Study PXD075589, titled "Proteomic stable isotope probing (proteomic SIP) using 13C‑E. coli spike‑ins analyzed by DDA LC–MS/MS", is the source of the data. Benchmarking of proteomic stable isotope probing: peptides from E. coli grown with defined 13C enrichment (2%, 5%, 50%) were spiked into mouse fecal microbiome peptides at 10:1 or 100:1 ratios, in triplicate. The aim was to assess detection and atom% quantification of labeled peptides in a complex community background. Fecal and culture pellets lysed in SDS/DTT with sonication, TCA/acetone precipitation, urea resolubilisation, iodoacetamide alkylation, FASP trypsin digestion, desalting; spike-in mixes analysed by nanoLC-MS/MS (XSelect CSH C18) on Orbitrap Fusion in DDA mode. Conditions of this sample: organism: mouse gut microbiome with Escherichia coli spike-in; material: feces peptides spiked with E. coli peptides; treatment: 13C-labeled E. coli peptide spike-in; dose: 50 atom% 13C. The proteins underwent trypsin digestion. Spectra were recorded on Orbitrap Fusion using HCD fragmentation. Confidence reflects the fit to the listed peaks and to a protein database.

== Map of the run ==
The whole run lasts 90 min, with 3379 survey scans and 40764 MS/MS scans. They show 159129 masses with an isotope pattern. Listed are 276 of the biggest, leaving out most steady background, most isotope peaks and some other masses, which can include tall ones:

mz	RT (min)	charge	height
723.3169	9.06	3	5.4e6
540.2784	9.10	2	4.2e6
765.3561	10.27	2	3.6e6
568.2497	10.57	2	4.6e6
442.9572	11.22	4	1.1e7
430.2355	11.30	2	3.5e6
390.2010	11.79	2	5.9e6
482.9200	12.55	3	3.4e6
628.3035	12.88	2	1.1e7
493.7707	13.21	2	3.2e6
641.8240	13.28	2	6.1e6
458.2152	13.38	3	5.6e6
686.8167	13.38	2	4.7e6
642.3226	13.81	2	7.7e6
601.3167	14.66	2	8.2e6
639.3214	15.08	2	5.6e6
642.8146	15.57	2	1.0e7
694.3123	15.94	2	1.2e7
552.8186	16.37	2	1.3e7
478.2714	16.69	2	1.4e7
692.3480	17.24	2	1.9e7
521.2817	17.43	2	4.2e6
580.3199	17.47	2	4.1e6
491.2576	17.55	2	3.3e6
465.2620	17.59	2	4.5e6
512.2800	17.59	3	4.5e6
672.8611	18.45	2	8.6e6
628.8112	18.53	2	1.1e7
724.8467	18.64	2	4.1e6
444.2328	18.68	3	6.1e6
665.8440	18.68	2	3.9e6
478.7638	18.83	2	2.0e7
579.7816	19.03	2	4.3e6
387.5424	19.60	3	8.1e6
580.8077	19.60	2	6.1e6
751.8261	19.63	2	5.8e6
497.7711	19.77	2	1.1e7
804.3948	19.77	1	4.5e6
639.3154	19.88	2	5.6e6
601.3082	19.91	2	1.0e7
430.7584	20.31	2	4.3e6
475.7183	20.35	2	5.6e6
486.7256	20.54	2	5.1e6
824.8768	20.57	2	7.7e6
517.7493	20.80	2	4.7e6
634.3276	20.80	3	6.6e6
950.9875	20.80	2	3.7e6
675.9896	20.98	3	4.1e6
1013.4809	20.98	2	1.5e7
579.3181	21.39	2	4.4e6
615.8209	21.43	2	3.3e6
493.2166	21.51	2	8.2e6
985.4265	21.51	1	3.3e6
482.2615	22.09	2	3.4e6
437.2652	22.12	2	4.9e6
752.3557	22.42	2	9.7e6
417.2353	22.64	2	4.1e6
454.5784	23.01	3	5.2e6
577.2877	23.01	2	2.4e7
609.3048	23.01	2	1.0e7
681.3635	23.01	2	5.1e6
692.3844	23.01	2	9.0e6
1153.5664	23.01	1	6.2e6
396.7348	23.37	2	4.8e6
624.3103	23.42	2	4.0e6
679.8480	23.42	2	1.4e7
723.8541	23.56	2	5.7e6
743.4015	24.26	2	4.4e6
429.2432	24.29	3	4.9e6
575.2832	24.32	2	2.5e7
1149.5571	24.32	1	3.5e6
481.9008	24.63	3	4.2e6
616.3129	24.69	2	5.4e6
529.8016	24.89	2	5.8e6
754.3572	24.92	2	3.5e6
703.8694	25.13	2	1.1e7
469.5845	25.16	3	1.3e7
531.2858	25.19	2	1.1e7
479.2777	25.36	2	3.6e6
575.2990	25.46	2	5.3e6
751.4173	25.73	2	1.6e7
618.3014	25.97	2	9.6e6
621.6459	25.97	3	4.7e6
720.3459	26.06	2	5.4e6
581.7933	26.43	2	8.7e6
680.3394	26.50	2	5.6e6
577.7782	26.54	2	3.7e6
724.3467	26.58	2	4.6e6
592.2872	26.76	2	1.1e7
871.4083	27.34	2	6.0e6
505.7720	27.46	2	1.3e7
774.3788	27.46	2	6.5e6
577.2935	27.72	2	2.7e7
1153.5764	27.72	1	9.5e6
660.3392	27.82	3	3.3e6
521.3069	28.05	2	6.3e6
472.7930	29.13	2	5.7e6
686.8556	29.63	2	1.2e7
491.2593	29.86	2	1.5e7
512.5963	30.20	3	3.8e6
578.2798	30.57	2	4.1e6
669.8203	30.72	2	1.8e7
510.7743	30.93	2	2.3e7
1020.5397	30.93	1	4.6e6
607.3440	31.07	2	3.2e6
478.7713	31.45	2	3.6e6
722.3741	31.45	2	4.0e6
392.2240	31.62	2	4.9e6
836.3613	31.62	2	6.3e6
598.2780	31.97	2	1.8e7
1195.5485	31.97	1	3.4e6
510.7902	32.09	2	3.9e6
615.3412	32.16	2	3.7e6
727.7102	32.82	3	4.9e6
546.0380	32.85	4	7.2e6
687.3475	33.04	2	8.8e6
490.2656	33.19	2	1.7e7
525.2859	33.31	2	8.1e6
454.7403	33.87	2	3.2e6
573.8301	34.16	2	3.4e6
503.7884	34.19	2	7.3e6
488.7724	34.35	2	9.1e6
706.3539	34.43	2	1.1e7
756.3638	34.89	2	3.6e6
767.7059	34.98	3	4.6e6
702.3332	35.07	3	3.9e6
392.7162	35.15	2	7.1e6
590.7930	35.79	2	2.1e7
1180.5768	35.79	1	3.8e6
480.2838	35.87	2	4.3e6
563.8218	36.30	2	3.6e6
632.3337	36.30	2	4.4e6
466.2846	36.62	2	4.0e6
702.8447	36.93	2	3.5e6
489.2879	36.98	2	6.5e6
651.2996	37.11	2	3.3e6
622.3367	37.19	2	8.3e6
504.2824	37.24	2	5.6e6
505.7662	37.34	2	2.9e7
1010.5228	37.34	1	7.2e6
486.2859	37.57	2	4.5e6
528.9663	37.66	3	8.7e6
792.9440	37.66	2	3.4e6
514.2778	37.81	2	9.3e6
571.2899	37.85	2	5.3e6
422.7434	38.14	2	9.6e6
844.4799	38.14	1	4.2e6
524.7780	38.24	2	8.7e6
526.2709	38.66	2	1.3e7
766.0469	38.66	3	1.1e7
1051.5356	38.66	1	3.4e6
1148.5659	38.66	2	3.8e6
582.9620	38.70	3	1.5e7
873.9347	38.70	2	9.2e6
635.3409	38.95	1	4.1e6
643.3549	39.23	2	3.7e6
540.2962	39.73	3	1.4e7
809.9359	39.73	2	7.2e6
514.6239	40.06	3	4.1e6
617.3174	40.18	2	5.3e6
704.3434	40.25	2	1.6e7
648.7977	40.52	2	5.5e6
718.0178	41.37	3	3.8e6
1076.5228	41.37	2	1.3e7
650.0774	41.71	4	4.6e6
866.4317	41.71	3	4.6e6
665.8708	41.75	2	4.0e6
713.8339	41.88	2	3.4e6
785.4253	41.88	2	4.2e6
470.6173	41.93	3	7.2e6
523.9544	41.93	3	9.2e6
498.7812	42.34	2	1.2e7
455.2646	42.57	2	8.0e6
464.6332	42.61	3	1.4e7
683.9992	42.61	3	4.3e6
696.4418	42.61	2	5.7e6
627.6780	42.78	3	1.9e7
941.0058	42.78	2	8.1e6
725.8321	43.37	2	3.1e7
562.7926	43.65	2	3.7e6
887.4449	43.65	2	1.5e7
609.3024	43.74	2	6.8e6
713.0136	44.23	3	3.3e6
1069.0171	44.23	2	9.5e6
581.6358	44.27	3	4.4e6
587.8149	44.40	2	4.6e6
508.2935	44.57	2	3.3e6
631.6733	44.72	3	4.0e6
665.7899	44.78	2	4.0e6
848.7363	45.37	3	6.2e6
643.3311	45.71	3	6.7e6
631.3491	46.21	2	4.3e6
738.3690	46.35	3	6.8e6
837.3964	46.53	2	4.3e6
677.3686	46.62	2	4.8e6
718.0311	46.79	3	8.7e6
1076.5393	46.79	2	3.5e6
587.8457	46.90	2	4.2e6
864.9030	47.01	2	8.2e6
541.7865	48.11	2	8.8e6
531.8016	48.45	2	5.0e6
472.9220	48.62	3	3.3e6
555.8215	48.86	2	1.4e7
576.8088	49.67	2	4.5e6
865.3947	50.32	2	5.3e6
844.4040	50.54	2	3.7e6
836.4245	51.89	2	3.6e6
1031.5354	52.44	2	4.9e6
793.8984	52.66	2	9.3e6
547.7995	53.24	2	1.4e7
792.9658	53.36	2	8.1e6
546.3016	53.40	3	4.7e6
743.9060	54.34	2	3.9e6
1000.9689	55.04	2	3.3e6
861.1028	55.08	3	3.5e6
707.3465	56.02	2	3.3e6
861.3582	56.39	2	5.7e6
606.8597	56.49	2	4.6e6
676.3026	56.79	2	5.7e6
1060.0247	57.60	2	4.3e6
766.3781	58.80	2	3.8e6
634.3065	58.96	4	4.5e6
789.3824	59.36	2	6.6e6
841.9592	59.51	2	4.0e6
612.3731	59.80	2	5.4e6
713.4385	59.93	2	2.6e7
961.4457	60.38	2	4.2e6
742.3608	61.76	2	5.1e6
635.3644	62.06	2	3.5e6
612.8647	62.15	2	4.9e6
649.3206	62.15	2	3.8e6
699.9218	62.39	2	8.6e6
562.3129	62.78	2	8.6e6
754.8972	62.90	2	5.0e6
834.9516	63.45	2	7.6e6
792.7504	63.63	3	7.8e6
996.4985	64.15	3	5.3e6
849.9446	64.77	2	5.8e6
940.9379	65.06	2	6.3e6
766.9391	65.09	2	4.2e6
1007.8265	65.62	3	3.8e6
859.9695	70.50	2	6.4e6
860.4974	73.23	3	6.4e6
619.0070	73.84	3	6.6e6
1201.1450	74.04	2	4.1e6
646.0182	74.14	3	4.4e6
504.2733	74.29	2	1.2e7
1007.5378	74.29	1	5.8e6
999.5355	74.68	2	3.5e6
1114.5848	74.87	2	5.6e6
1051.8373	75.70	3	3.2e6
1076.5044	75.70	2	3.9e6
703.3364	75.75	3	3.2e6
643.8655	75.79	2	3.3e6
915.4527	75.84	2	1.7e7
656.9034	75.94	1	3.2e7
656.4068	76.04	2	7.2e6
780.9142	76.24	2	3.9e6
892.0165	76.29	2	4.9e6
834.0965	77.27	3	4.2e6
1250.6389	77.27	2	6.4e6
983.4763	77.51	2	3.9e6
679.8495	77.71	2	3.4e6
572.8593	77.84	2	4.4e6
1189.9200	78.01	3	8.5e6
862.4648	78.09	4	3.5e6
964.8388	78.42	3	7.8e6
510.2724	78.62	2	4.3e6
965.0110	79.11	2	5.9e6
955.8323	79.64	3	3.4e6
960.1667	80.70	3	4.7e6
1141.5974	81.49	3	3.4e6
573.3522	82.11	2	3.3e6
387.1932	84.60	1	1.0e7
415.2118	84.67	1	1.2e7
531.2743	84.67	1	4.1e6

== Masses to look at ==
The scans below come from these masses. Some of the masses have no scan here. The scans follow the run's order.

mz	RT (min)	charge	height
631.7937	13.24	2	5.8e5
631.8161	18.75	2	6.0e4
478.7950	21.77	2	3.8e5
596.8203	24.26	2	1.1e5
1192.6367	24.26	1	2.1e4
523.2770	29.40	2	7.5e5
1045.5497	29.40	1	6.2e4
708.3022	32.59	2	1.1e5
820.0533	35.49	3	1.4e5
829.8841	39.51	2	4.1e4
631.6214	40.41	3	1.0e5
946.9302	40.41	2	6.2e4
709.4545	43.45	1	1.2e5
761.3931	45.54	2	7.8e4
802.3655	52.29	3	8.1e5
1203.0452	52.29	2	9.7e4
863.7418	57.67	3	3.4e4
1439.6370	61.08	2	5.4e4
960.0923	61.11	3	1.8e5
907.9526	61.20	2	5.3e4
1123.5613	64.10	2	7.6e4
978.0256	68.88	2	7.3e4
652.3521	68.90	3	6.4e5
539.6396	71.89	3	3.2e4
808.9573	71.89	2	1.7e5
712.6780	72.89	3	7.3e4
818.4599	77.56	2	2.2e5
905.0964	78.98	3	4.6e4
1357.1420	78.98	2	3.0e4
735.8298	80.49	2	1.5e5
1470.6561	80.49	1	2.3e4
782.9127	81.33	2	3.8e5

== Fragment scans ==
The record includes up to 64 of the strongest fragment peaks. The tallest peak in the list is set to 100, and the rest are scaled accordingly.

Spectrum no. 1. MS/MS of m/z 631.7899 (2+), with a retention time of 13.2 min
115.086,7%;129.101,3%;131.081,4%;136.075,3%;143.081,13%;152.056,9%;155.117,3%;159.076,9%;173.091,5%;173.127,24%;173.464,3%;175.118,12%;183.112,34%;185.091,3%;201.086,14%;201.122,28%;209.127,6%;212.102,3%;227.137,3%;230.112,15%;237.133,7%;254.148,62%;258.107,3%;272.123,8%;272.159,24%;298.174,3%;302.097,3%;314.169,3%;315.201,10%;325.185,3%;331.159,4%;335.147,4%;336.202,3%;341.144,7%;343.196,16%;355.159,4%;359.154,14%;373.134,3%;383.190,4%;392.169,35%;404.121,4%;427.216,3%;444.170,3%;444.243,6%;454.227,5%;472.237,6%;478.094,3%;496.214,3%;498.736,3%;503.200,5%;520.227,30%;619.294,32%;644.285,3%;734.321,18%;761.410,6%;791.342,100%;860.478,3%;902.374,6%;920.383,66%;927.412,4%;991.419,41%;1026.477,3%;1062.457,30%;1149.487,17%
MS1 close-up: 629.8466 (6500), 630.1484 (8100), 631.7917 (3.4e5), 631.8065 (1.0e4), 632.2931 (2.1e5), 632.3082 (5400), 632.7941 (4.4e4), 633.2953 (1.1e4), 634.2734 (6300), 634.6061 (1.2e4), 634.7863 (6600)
Ions assigned: -
Peptide matches: unassigned

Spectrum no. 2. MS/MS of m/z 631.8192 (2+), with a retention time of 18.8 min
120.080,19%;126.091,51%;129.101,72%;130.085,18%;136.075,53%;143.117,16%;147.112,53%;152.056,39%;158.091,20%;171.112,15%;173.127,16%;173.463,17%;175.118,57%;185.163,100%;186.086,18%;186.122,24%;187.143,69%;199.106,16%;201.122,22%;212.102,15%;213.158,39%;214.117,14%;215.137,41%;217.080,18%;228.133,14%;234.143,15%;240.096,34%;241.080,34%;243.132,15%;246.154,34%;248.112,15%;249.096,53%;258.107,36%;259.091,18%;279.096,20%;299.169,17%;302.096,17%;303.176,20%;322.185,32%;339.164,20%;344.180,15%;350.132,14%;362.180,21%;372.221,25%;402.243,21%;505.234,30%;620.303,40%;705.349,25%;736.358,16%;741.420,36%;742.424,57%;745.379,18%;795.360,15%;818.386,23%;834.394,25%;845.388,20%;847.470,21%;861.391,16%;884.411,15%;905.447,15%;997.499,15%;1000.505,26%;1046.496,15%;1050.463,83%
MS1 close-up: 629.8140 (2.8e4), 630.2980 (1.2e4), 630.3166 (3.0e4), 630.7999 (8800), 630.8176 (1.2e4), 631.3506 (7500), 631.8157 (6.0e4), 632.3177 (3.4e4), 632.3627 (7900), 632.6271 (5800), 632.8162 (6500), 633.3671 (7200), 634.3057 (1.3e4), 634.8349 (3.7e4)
Ions assigned: 158.091 [y1-NH3], 175.118 [y1], 185.163 [a2], 213.158 [b2], 246.154 [y2], 505.234 [y5], 705.349 [y7], 834.394 [y8], 1050.463 [y10]
Peptide matches: {"IVSEESIGSDAR": "90%"}

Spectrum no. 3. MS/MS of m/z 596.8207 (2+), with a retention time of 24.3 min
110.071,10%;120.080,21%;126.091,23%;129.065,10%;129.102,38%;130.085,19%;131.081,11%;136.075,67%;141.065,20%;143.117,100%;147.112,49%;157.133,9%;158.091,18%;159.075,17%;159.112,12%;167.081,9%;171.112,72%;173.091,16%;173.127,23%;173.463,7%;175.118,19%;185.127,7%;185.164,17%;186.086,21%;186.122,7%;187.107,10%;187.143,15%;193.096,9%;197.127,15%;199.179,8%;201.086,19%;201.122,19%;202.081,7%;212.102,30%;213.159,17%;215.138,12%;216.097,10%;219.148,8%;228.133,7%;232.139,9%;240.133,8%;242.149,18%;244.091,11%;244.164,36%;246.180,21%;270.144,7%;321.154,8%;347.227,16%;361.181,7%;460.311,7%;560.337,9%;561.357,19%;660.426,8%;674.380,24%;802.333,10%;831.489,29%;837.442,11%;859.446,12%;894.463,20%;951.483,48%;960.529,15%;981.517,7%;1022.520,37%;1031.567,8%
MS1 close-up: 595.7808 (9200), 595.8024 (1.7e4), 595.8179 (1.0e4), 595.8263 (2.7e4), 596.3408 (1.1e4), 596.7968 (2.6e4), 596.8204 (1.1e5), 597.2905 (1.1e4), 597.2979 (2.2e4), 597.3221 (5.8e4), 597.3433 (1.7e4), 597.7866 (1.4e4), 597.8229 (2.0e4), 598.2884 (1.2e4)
Ions assigned: 129.065 [int(AG)], 129.102 [y1-H2O], 130.085 [y1-NH3], 136.075 [immonium Y], 143.117 [a2], 147.112 [y1], 157.133 [int(LA-CO)], 171.112 [b2], 185.127 [int(LA)], 185.164 [int(IV-CO)], 186.086 [int(AGG)], 202.081 [int(NS)], 213.159 [int(IV)], 228.133 [int(NI)], 242.149 [b3], 246.180 [y2], 560.337 [y5], 674.380 [y6], 837.442 [y7], 894.463 [y8], 951.483 [y9], 1022.520 [y10]
Peptide matches: {"GLAGGYNSNIVK": "99%"}

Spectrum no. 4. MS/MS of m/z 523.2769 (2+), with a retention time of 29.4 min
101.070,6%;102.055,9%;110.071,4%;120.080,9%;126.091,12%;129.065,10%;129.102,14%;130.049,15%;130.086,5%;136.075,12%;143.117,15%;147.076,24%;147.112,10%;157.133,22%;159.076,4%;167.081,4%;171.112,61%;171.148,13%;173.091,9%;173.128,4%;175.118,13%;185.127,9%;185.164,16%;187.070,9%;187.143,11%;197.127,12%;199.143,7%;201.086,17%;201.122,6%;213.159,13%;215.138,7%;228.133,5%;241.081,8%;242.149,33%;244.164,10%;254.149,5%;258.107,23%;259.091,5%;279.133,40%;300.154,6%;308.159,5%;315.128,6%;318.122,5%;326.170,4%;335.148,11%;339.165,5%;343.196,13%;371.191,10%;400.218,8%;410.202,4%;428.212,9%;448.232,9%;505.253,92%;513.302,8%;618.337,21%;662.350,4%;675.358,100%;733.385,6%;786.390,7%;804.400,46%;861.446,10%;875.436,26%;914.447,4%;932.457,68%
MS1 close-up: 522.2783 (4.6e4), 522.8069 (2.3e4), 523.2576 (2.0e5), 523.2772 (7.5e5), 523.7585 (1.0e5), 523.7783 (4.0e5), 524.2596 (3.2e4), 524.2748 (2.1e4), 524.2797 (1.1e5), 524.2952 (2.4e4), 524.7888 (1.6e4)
Ions assigned: 101.070 [int(GA-CO)], 102.055 [immonium E], 129.065 [int(GA)], 143.117 [a2], 159.076 [int(EG-CO)], 171.112 [b2], 173.091 [int(AE-CO)], 175.118 [y1], 187.070 [int(EG)], 201.086 [int(AE)], 228.133 [int(GIG)], 242.149 [b3], 258.107 [int(GAE)], 300.154 [int(EGI)], 315.128 [int(GAEG)], 318.122 [y2-NH3], 335.148 [y2], 343.196 [a4], 371.191 [b4], 400.218 [a5], 410.202 [b5-H2O], 428.212 [b5], 448.232 [y3], 505.253 [y4], 618.337 [y5], 675.358 [y6], 786.390 [y7-H2O], 804.400 [y7], 875.436 [y8], 914.447 [y9-H2O], 932.457 [y9]
Peptide matches: {"LGAEGIGLC(cam)R": "99%"}

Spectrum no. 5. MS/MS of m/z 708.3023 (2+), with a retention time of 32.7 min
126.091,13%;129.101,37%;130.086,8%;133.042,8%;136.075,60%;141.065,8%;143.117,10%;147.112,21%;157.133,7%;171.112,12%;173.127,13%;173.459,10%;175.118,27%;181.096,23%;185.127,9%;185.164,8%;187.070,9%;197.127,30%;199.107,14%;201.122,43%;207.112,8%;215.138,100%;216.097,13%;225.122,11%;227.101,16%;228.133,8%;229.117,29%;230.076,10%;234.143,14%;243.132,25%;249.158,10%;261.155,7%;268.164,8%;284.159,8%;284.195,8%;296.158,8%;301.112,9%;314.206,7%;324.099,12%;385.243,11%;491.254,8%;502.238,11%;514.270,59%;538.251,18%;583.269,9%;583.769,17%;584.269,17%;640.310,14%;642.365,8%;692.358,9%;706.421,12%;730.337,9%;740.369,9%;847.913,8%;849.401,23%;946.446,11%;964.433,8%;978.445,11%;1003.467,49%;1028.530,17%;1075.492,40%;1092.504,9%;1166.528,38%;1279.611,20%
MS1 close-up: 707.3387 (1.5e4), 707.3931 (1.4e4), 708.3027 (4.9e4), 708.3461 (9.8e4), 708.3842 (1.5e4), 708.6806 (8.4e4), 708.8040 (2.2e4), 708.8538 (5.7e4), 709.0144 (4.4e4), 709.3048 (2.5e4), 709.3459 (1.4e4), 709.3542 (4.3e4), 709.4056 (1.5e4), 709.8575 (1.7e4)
Ions assigned: 129.101 [y1-H2O], 130.086 [y1-NH3], 133.042 [immonium C(cam)], 136.075 [immonium Y], 147.112 [y1], 234.143 [y2], 324.099 [b2], 583.269 [y5], 730.337 [y6], 964.433 [y8]
Peptide matches: {"YC(cam)QAYFAYDSK": "99%"}

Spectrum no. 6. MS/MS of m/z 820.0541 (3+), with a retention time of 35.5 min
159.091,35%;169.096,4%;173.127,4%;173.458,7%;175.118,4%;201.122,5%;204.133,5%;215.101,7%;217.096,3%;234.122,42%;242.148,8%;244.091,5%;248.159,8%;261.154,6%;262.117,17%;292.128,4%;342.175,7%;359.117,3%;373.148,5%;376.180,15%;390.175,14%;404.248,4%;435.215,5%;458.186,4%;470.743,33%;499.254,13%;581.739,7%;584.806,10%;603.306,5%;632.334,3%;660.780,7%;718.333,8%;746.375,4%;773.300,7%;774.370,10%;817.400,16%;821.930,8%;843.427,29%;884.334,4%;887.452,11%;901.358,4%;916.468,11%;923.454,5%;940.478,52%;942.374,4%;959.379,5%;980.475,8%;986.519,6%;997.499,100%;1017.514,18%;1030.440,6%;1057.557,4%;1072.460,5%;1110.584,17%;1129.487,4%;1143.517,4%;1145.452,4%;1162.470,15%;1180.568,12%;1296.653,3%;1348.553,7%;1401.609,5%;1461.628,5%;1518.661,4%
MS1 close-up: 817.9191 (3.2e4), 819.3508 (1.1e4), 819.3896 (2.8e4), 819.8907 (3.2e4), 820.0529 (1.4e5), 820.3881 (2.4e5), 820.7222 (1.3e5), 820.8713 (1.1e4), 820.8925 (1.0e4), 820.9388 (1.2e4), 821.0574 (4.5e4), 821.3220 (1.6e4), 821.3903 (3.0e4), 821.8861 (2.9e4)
Ions assigned: 159.091 [immonium W], 173.127 [int(VT-CO)], 201.122 [int(VT)], 234.122 [a2], 244.091 [int(QN(deam))], 248.159 [y2], 262.117 [b2], 373.148 [b3-NH3], 390.175 [b3], 404.248 [y4], 470.743 [y9++], 499.254 [y10++], 581.739 [b10++], 632.334 [y6], 746.375 [y7], 843.427 [y8], 923.454 [y9-NH3], 940.478 [y9], 980.475 [y10-NH3], 997.499 [y10], 1110.584 [y11], 1145.452 [b10-NH3], 1162.470 [b10], 1296.653 [y12], 1348.553 [b11], 1461.628 [b12], 1518.661 [b13]
Peptide matches: {"NFQN(deam)GKDQNDWIGPPNNNGVTK": "70%", "NFQNGKDQN(deam)DWIGPPNNNGVTK": "10%", "NFQNGKDQ(deam)NDWIGPPNNNGVTK": "10%"}

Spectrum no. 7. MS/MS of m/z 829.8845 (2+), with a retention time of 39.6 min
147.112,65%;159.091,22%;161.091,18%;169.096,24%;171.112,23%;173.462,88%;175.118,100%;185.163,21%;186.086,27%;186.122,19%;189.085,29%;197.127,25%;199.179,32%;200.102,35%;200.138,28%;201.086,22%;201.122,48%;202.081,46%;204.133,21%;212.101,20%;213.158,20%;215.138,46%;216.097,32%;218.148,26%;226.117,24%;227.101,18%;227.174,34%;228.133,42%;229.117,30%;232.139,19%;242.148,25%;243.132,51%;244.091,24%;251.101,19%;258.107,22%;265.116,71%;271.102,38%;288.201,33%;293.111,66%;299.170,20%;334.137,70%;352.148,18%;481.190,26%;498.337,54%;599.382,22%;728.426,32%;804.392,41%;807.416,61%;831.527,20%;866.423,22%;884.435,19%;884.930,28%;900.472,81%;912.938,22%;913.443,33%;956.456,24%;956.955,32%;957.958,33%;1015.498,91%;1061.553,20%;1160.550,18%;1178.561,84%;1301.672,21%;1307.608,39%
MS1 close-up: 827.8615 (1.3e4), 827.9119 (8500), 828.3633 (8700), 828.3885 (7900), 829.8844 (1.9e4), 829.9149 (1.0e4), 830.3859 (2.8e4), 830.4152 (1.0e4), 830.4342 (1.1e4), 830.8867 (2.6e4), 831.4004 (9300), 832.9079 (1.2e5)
Ions assigned: 161.091 [a2], 175.118 [y1], 189.085 [b2], 288.201 [y2], 334.137 [b3-H2O], 352.148 [b3], 481.190 [b4], 498.337 [y4], 599.382 [y5], 728.426 [y6], 900.472 [y8], 1015.498 [y9], 1160.550 [y10-H2O], 1178.561 [y10], 1307.608 [y11]
Peptide matches: {"STYEYDGDETPIIR": "99%"}

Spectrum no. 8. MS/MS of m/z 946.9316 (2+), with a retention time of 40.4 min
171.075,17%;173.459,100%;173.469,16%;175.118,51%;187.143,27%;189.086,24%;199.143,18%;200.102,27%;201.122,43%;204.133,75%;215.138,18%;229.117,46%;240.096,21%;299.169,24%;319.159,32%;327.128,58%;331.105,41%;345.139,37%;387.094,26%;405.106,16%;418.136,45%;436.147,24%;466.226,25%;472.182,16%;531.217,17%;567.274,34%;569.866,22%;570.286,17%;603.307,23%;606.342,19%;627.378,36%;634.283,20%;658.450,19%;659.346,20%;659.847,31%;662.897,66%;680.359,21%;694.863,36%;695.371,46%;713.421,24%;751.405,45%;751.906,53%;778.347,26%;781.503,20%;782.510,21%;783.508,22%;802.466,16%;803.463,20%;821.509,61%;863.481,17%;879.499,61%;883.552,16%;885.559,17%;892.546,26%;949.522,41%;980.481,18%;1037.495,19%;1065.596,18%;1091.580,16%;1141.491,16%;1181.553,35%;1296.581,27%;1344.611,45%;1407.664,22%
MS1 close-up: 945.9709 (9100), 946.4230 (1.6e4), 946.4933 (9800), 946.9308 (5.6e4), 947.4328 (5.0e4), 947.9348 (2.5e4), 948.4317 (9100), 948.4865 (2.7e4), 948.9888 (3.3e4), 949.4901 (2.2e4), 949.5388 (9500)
Ions assigned: 171.075 [b2-H2O], 189.086 [b2], 204.133 [y2], 319.159 [y3], 331.105 [b3-H2O], 418.136 [b4-H2O], 436.147 [b4], 466.226 [y4], 531.217 [b5-H2O], 567.274 [y5], 680.359 [y6], 980.481 [y8], 1037.495 [y9], 1181.553 [y11], 1344.611 [y12]
Peptide matches: {"STC(cam)SIYGSGHYITFDGK": "99%"}

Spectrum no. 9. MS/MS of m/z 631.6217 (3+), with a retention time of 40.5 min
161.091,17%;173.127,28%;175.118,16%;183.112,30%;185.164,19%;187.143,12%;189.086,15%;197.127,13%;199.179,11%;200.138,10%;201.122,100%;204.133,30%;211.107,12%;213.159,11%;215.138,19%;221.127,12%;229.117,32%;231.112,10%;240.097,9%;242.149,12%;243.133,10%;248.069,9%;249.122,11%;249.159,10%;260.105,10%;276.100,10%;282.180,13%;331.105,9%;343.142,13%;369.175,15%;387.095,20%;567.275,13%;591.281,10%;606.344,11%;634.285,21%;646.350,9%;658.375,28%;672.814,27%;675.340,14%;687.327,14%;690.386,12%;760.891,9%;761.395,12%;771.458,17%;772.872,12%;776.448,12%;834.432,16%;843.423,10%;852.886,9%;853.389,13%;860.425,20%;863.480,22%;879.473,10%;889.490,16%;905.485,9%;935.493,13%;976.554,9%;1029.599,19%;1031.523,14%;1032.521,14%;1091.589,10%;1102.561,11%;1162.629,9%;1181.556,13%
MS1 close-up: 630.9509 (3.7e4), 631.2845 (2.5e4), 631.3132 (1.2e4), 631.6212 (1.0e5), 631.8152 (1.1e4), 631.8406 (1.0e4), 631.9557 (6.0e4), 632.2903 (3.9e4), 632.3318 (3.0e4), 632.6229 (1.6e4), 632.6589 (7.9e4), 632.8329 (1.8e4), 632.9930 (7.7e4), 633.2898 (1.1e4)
Same neutral mass as scan 8, in a different charge state and at about the same time. Recurring here: scan 8's b2, y2, y5 and y11.
Ions assigned: 161.091 [a2], 189.086 [b2], 204.133 [y2], 331.105 [b3-H2O], 567.275 [y5], 591.281 [y11++], 672.814 [y12++], 772.872 [y14++], 843.423 [y7], 852.886 [y15++], 853.389 [y15++ iso1], 1181.556 [y11]
Peptide matches: {"STC(cam)SIYGSGHYITFDGK": "90%"}

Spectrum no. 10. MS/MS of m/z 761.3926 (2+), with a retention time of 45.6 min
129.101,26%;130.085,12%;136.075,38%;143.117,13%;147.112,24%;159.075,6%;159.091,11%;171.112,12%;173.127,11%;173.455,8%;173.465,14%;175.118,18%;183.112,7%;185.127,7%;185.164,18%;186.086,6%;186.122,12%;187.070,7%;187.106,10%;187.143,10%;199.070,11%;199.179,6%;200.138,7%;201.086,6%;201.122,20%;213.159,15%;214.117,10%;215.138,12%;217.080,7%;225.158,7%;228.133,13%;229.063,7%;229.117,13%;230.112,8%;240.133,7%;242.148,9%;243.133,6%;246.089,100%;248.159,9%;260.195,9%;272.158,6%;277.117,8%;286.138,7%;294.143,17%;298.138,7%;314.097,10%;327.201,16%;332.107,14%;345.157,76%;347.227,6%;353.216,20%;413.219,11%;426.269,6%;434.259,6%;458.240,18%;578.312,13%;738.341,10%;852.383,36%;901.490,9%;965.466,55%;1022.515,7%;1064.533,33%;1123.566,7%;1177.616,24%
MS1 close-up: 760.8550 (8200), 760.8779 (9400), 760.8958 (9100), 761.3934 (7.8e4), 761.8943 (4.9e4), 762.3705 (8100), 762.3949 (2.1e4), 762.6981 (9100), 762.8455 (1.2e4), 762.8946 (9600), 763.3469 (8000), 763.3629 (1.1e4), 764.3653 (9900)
Ions assigned: 129.101 [y1-H2O], 130.085 [y1-NH3], 147.112 [y1], 173.127 [int(SL-CO)], 183.112 [int(SL-H2O)], 185.164 [int(VL-CO)], 186.122 [int(NV-CO)], 200.138 [int(IN-CO)], 201.122 [int(SL)], 213.159 [int(VL)], 214.117 [int(NV)], 228.133 [int(IN)], 229.063 [b2-NH3], 246.089 [b2], 260.195 [y2], 327.201 [int(NVL)], 345.157 [b3], 347.227 [y3], 426.269 [int(NVLV)], 434.259 [y4], 458.240 [b4], 578.312 [y6], 738.341 [y7], 852.383 [y8], 965.466 [y9], 1064.533 [y10], 1177.616 [y11]
Peptide matches: {"MNVLVINC(cam)GSSSLK": "99%"}

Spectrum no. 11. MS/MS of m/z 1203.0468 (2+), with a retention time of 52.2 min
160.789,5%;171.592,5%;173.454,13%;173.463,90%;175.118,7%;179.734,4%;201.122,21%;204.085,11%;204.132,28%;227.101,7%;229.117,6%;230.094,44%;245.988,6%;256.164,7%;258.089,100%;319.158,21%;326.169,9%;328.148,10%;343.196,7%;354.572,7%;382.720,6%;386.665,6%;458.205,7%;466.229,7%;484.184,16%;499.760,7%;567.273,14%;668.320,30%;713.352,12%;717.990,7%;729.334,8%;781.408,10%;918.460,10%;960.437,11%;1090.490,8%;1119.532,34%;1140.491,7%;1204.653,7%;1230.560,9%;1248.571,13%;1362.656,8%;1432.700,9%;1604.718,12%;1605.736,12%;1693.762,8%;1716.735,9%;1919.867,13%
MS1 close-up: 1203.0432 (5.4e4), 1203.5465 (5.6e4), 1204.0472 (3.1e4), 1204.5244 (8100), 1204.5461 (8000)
Ions assigned: 201.122 [a2], 204.132 [y2], 229.117 [b2], 319.158 [y3], 326.169 [b3], 328.148 [int(PET)], 466.229 [y4], 484.184 [int(PC(cam)PE)], 567.273 [y5], 668.320 [y6], 781.408 [y7], 918.460 [y8], 960.437 [y18++], 1119.532 [y11], 1230.560 [y12-H2O], 1248.571 [y12], 1432.700 [y14], 1693.762 [y16], 1919.867 [y18]
Peptide matches: {"DLPC(cam)PETC(cam)ALEGGSHITTFDGK": "99%"}

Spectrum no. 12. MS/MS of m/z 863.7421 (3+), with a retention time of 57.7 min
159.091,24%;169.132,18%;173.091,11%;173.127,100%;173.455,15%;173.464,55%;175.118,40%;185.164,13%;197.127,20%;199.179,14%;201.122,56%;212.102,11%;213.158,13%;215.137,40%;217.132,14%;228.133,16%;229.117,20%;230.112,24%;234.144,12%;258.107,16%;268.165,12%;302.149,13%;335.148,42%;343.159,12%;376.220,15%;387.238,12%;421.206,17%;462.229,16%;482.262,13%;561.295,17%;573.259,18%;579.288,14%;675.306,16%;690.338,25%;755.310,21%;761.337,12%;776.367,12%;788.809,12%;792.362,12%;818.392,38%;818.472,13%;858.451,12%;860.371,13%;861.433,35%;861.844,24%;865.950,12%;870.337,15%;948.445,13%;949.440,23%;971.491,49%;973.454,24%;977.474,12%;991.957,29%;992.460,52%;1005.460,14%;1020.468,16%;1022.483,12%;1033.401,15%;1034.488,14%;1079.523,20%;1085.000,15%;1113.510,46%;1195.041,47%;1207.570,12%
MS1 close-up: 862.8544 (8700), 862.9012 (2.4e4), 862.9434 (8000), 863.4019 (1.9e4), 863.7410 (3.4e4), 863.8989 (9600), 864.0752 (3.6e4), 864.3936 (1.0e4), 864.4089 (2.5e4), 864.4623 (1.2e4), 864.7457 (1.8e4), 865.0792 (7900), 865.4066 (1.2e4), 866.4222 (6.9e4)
Ions assigned: 159.091 [immonium W], 173.127 [a2], 175.118 [y1], 201.122 [b2], 421.206 [b4], 462.229 [y4], 561.295 [y5], 690.338 [y6], 776.367 [b13-H2O++], 818.392 [y7], 948.445 [y16++], 949.440 [y8], 991.957 [y17++], 992.460 [y17++ iso1], 1020.468 [y9], 1079.523 [b9], 1085.000 [y18++], 1113.510 [y19++], 1195.041 [y20++]
Peptide matches: {"SLYGWSQTRPTYEAMQEVTGER": "99%"}

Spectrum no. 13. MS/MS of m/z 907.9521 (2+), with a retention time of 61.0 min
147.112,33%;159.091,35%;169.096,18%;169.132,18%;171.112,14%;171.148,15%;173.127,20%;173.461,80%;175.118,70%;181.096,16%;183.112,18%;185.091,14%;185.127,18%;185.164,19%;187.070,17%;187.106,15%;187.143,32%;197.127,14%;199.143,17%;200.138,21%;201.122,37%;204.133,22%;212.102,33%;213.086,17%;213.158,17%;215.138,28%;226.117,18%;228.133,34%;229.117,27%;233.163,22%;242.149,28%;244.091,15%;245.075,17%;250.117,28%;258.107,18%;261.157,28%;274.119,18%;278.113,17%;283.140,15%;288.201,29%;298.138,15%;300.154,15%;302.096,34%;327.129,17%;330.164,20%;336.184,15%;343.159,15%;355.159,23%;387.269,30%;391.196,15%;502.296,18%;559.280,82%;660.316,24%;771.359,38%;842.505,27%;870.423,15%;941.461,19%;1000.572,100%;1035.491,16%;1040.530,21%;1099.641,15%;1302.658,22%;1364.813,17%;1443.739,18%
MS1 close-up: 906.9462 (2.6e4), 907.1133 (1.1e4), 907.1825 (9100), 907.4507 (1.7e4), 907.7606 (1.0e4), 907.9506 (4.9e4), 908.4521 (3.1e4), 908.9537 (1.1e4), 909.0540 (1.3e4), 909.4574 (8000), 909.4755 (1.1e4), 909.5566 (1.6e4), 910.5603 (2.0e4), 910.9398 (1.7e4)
Ions assigned: 175.118 [y1], 228.133 [int(GGI)], 245.075 [b2], 258.107 [int(EGA)], 288.201 [y2], 302.096 [b3], 387.269 [y3], 502.296 [y4], 842.505 [y8], 1000.572 [y10], 1099.641 [y11]
Peptide matches: {"DEGAGGDNVGTGGIIDVLR": "99%"}

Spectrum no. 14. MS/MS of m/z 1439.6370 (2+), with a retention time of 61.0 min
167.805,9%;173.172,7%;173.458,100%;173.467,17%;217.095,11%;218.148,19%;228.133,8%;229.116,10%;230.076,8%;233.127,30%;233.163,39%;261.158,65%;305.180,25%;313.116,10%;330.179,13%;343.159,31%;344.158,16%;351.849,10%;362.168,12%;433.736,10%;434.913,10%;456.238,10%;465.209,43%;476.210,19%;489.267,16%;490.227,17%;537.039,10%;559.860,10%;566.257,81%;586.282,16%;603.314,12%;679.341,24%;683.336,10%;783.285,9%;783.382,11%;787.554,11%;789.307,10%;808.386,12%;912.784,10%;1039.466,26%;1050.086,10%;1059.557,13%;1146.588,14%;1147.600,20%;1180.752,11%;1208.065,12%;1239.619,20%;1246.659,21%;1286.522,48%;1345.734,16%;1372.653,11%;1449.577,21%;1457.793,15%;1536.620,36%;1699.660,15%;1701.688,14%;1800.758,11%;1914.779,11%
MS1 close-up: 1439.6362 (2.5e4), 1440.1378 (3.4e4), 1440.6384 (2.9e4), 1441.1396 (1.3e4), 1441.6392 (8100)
Ions assigned: 218.148 [y2], 229.116 [int(ID)], 230.076 [int(DN)], 233.163 [a2], 261.158 [b2], 305.180 [y3], 343.159 [int(IDN)], 344.158 [int(PYT-H2O)], 362.168 [int(PYT)], 465.209 [y4], 476.210 [int(NPYT)], 489.267 [b4], 566.257 [y5], 586.282 [b5-NH3], 603.314 [b5], 679.341 [y6], 683.336 [b6-NH3], 808.386 [y7], 1039.466 [y10], 1286.522 [y12], 1449.577 [y13], 1536.620 [y14], 1914.779 [y17]
Peptide matches: {"FLIDNPYTNTYSYSC(cam)SGSEITC(cam)SAK": "99%"}

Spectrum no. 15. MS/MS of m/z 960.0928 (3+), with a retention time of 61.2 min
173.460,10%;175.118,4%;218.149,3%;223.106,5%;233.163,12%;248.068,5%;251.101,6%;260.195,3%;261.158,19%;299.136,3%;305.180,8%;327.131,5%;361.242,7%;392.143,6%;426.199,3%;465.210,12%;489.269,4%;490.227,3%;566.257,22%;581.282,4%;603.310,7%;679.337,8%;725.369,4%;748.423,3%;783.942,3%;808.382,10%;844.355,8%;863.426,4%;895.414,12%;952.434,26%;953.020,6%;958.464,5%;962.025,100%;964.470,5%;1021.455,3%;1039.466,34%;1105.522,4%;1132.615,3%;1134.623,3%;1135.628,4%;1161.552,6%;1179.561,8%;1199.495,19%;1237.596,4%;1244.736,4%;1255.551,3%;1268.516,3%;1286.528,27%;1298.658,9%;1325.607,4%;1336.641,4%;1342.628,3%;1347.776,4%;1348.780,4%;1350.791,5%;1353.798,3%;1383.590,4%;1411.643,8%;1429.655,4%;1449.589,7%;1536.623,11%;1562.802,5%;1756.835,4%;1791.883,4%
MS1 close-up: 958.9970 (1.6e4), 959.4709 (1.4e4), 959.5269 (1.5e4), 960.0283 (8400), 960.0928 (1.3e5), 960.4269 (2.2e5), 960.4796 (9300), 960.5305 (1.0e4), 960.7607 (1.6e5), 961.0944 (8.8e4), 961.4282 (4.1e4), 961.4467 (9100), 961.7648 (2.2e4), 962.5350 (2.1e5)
The same neutral mass as scan 14, at another charge and at about the same time. The peaks in common include scan 14's y4, y5, y6, y7, y10, y12, y13 and y14.
Ions assigned: 218.149 [y2], 223.106 [int(YS-CO)], 233.163 [a2], 248.068 [int(SC(cam))], 251.101 [int(YS)], 261.158 [b2], 305.180 [y3], 465.210 [y4], 489.269 [b4], 566.257 [y5], 603.310 [b5], 679.337 [y6], 808.382 [y7], 863.426 [b7], 895.414 [y8], 952.434 [y9], 964.470 [b8], 1021.455 [y10-H2O], 1039.466 [y10], 1161.552 [b10-H2O], 1179.561 [b10], 1199.495 [y11], 1268.516 [y12-H2O], 1286.528 [y12], 1325.607 [b11-NH3], 1342.628 [b11], 1411.643 [b12-H2O], 1429.655 [b12], 1449.589 [y13], 1536.623 [y14]
Peptide matches: {"FLIDNPYTNTYSYSC(cam)SGSEITC(cam)SAK": "99%"}

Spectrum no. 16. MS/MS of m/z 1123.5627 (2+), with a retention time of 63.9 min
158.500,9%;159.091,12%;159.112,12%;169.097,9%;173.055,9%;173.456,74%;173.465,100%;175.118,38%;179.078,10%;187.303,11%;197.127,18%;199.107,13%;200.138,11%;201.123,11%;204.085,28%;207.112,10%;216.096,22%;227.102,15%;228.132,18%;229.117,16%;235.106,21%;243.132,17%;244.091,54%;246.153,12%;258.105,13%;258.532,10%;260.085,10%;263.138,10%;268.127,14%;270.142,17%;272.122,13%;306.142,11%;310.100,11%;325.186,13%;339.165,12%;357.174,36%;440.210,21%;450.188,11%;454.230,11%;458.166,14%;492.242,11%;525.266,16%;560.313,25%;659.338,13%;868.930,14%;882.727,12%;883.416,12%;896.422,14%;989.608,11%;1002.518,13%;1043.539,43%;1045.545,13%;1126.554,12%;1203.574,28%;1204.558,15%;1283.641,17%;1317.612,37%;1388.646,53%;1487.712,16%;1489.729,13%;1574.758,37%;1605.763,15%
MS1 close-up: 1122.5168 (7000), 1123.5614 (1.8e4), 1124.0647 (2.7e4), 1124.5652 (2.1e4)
Ions assigned: 175.118 [y1], 216.096 [a2], 244.091 [b2], 339.165 [b3-H2O], 357.174 [b3], 440.210 [b4-H2O], 560.313 [y5], 1043.539 [b10], 1203.574 [b11], 1317.612 [y12], 1388.646 [y13], 1487.712 [y14], 1574.758 [y15]
Peptide matches: {"NELTTLSVANC(cam)PALSDLNASR": "99%"}

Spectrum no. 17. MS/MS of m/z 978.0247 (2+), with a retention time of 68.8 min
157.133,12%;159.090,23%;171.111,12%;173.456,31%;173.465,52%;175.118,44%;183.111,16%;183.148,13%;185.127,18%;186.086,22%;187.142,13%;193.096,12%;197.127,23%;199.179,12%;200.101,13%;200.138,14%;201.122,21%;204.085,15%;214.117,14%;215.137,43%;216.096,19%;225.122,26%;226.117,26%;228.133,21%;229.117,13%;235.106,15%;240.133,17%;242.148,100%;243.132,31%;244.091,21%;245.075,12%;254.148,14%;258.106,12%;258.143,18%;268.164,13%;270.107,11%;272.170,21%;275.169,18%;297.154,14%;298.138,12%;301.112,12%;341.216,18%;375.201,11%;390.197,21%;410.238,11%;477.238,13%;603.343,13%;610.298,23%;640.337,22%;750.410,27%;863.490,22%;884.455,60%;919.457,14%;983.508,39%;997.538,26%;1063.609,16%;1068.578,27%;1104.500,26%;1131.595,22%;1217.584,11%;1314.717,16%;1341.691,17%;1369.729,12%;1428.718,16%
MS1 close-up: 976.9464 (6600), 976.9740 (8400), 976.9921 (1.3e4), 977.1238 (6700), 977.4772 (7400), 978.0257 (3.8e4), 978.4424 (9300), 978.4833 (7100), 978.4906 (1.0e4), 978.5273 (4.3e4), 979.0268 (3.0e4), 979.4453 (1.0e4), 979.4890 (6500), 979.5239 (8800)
Ions assigned: 225.122 [b2-NH3], 242.148 [b2], 258.143 [y2-NH3], 275.169 [y2], 301.112 [int(NGE)], 341.216 [b3], 390.197 [y3], 610.298 [int(PFHLD)], 640.337 [y5], 884.455 [y7], 997.538 [y8], 1068.578 [y9], 1314.717 [y11]
Peptide matches: {"LQVNGEFVALPFHLDQK": "99%"}

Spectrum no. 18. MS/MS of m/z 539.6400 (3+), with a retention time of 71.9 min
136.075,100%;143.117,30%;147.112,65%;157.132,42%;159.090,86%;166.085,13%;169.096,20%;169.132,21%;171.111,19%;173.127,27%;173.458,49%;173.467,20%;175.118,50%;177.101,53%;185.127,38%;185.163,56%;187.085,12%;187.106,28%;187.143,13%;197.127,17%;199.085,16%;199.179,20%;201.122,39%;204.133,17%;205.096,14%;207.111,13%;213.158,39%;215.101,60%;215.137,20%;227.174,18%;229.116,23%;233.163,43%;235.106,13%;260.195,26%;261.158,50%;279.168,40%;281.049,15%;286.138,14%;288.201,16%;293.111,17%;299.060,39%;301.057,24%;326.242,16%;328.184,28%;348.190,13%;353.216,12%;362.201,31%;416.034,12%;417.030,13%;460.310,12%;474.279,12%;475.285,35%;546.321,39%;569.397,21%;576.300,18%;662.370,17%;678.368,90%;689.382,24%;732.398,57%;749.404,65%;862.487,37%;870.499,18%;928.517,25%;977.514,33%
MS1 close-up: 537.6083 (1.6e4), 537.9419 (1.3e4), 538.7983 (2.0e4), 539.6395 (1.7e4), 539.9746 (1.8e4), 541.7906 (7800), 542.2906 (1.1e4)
Ions assigned: 136.075 [immonium Y], 147.112 [y1], 159.090 [immonium W], 185.163 [a2], 187.106 [y2-NH3], 204.133 [y2], 213.158 [b2], 326.242 [b3], 348.190 [int(LAY)], 362.201 [y4], 475.285 [y5], 546.321 [y6], 689.382 [b6], 732.398 [y7], 928.517 [y9]
Peptide matches: {"IVLAYEPVWAIGTGK": "99%"}

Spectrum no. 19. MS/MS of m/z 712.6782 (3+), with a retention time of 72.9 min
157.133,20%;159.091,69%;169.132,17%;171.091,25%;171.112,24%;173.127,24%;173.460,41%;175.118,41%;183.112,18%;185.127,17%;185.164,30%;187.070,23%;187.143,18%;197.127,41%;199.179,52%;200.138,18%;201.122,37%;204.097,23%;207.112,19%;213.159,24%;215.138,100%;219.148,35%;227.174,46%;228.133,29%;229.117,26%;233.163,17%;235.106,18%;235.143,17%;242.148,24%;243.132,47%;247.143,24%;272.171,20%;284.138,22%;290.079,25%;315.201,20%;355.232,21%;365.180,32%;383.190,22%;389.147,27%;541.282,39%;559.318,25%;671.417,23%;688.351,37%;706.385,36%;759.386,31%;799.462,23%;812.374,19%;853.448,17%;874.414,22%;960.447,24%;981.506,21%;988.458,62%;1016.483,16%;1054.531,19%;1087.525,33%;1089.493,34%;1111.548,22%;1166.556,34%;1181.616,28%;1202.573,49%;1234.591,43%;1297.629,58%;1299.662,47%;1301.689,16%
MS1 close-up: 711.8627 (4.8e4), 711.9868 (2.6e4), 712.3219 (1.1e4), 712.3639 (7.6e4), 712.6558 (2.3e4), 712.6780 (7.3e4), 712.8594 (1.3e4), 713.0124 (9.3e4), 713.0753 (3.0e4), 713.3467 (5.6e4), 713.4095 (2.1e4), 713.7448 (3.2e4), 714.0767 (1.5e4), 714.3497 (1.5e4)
Ions assigned: -
Peptide matches: no reliable match

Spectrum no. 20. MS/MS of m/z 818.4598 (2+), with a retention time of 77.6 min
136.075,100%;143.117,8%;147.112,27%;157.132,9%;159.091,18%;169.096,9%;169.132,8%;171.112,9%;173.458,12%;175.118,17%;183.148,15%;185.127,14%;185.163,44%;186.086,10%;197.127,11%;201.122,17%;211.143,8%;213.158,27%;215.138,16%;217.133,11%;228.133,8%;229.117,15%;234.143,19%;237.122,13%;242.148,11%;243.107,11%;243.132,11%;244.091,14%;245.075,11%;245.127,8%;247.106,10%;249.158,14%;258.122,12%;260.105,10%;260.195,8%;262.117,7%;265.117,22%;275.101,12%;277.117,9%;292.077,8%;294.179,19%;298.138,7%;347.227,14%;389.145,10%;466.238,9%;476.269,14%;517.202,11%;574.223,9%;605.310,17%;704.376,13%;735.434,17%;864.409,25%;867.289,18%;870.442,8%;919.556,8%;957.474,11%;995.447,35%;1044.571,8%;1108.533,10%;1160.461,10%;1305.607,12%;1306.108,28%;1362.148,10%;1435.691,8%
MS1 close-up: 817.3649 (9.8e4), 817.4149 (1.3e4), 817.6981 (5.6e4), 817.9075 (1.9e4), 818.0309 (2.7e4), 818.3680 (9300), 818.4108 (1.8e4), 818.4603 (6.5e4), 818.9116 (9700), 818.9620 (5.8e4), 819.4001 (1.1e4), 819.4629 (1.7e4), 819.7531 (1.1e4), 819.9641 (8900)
Ions assigned: 147.112 [y1], 185.163 [a2], 213.158 [b2], 260.195 [y2], 735.434 [y6], 919.556 [y8]
Peptide matches: {"LVENFNAIFNTILK": "90%"}

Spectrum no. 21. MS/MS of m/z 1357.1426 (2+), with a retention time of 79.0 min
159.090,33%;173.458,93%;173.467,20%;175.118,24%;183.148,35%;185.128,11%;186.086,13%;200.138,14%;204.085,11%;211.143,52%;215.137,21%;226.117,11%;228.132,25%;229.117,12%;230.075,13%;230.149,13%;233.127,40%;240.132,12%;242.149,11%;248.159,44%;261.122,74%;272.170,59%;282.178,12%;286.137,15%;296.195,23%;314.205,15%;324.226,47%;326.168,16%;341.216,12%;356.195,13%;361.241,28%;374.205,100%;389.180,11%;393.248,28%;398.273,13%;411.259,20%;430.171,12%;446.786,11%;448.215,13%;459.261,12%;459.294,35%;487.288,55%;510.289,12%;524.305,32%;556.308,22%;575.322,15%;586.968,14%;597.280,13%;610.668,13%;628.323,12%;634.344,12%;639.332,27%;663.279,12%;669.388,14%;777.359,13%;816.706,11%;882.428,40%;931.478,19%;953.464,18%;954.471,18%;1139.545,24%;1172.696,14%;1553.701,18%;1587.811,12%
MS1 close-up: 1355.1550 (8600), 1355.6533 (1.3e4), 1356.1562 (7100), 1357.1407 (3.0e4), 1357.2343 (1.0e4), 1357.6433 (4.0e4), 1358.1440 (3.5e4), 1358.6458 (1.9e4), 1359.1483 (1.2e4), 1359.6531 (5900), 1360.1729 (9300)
Ions assigned: 159.090 [immonium W], 230.149 [y2-H2O], 233.127 [a2], 248.159 [y2], 261.122 [b2], 286.137 [int(DGL)], 296.195 [int(IIS-H2O)], 314.205 [int(IIS)], 324.226 [int(PII)], 356.195 [b3-H2O], 361.241 [y3], 374.205 [b3], 411.259 [int(PIIS)], 430.171 [int(DWAG)], 459.294 [a4], 487.288 [b4], 524.305 [y4], 556.308 [b5-H2O], 639.332 [y5], 669.388 [b6-H2O], 882.428 [y7], 931.478 [b8], 953.464 [y8], 954.471 [y8 iso1], 1139.545 [y9]
Peptide matches: {"YPIISIEDGLDQDDWAGWDYLTK": "99%"}

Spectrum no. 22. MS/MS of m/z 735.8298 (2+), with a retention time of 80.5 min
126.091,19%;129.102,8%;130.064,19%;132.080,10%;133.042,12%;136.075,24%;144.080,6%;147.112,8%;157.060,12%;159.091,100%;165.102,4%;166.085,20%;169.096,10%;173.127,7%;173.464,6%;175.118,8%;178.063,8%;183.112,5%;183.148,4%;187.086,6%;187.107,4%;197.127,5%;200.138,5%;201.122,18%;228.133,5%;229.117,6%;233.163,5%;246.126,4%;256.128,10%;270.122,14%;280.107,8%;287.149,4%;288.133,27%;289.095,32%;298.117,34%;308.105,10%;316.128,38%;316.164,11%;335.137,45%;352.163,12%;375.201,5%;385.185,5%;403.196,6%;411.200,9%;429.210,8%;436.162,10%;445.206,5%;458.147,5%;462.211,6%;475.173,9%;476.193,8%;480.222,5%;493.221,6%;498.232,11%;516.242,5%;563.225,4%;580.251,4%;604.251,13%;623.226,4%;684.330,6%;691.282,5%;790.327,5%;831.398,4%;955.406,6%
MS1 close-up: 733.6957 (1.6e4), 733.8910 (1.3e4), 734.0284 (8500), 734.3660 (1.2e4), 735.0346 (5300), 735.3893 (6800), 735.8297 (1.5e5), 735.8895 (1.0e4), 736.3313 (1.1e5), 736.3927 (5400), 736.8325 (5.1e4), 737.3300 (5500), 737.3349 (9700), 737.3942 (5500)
Ions assigned: 133.042 [immonium C(cam)], 159.091 [immonium W], 166.085 [y1], 256.128 [int(SPA)], 288.133 [a2], 298.117 [b2-H2O], 316.128 [b2], 316.164 [int(PAF)], 352.163 [y2], 403.196 [int(SPAF)], 411.200 [b3-H2O], 429.210 [b3], 436.162 [int(FC(cam)Q)], 462.211 [y3-H2O], 475.173 [int(C(cam)QW)], 476.193 [int(PAFC(cam))], 480.222 [y3], 498.232 [b4-H2O], 516.242 [b4], 604.251 [int(PAFC(cam)Q)], 623.226 [y4-NH3], 684.330 [b6], 790.327 [int(PAFC(cam)QW)], 831.398 [b7], 955.406 [y7]
Peptide matches: {"EWISPAFC(cam)QWF": "99%"}

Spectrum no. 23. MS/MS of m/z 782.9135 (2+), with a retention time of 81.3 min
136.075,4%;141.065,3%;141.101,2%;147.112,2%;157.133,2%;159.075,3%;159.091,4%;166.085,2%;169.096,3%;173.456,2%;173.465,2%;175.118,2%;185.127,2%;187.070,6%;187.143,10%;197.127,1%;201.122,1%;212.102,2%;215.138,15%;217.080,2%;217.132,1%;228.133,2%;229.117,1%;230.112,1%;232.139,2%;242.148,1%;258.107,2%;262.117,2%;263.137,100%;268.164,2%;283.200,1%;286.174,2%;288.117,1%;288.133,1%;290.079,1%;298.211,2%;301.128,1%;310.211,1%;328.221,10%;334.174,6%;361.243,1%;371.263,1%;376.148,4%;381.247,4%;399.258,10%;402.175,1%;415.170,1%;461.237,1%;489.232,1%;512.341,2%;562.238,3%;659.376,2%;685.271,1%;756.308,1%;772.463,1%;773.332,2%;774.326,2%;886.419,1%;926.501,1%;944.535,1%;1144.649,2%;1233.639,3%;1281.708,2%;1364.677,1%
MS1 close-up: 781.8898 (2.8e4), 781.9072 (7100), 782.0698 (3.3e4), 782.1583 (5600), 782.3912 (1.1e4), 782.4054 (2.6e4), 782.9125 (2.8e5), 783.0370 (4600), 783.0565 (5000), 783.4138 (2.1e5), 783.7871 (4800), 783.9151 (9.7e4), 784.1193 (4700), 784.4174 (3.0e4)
Ions assigned: 141.065 [int(GT-H2O)], 141.101 [int(AP-CO)], 157.133 [int(LA-CO)], 159.075 [int(GT)], 159.091 [immonium W], 166.085 [y1], 169.096 [int(AP)], 185.127 [int(LA)], 187.143 [a2], 197.127 [b2-H2O], 212.102 [int(GTA-H2O)], 215.138 [b2], 228.133 [int(IGG)], 230.112 [int(GTA)], 242.148 [int(AIG)], 262.117 [int(NF)], 263.137 [y2], 298.211 [int(LLA)], 301.128 [int(WN)], 310.211 [b3-H2O], 328.221 [b3], 334.174 [y3], 371.263 [a4], 381.247 [b4-H2O], 399.258 [b4], 415.170 [int(GGWN)], 512.341 [b5], 926.501 [b9]
Peptide matches: {"TLLAIGGWNFGTAPF": "99%"}

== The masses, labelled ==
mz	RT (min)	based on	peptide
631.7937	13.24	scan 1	no label
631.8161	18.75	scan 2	IVSEESIGSDAR
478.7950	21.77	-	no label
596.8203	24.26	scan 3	GLAGGYNSNIVK
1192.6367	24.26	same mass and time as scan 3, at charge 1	GLAGGYNSNIVK
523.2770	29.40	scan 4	LGAEGIGLC(cam)R
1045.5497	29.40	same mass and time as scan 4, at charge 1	LGAEGIGLC(cam)R
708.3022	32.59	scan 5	YC(cam)QAYFAYDSK
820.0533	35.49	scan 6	NFQN(deam)GKDQNDWIGPPNNNGVTK (site uncertain)
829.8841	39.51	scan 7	STYEYDGDETPIIR
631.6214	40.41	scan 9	STC(cam)SIYGSGHYITFDGK
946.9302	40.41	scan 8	STC(cam)SIYGSGHYITFDGK
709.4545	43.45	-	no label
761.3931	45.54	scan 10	MNVLVINC(cam)GSSSLK
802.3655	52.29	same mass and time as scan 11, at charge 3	DLPC(cam)PETC(cam)ALEGGSHITTFDGK
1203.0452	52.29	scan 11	DLPC(cam)PETC(cam)ALEGGSHITTFDGK
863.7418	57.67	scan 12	SLYGWSQTRPTYEAMQEVTGER
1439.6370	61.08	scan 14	FLIDNPYTNTYSYSC(cam)SGSEITC(cam)SAK
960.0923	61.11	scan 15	FLIDNPYTNTYSYSC(cam)SGSEITC(cam)SAK
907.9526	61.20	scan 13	DEGAGGDNVGTGGIIDVLR
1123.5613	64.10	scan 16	NELTTLSVANC(cam)PALSDLNASR
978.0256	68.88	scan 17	LQVNGEFVALPFHLDQK
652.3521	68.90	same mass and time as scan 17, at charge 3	LQVNGEFVALPFHLDQK
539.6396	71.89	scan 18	IVLAYEPVWAIGTGK
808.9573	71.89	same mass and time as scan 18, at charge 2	IVLAYEPVWAIGTGK
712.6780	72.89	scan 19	no label
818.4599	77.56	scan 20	LVENFNAIFNTILK
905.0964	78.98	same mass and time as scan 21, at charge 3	YPIISIEDGLDQDDWAGWDYLTK
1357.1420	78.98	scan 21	YPIISIEDGLDQDDWAGWDYLTK
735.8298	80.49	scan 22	EWISPAFC(cam)QWF
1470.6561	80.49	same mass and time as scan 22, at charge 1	EWISPAFC(cam)QWF
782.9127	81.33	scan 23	TLLAIGGWNFGTAPF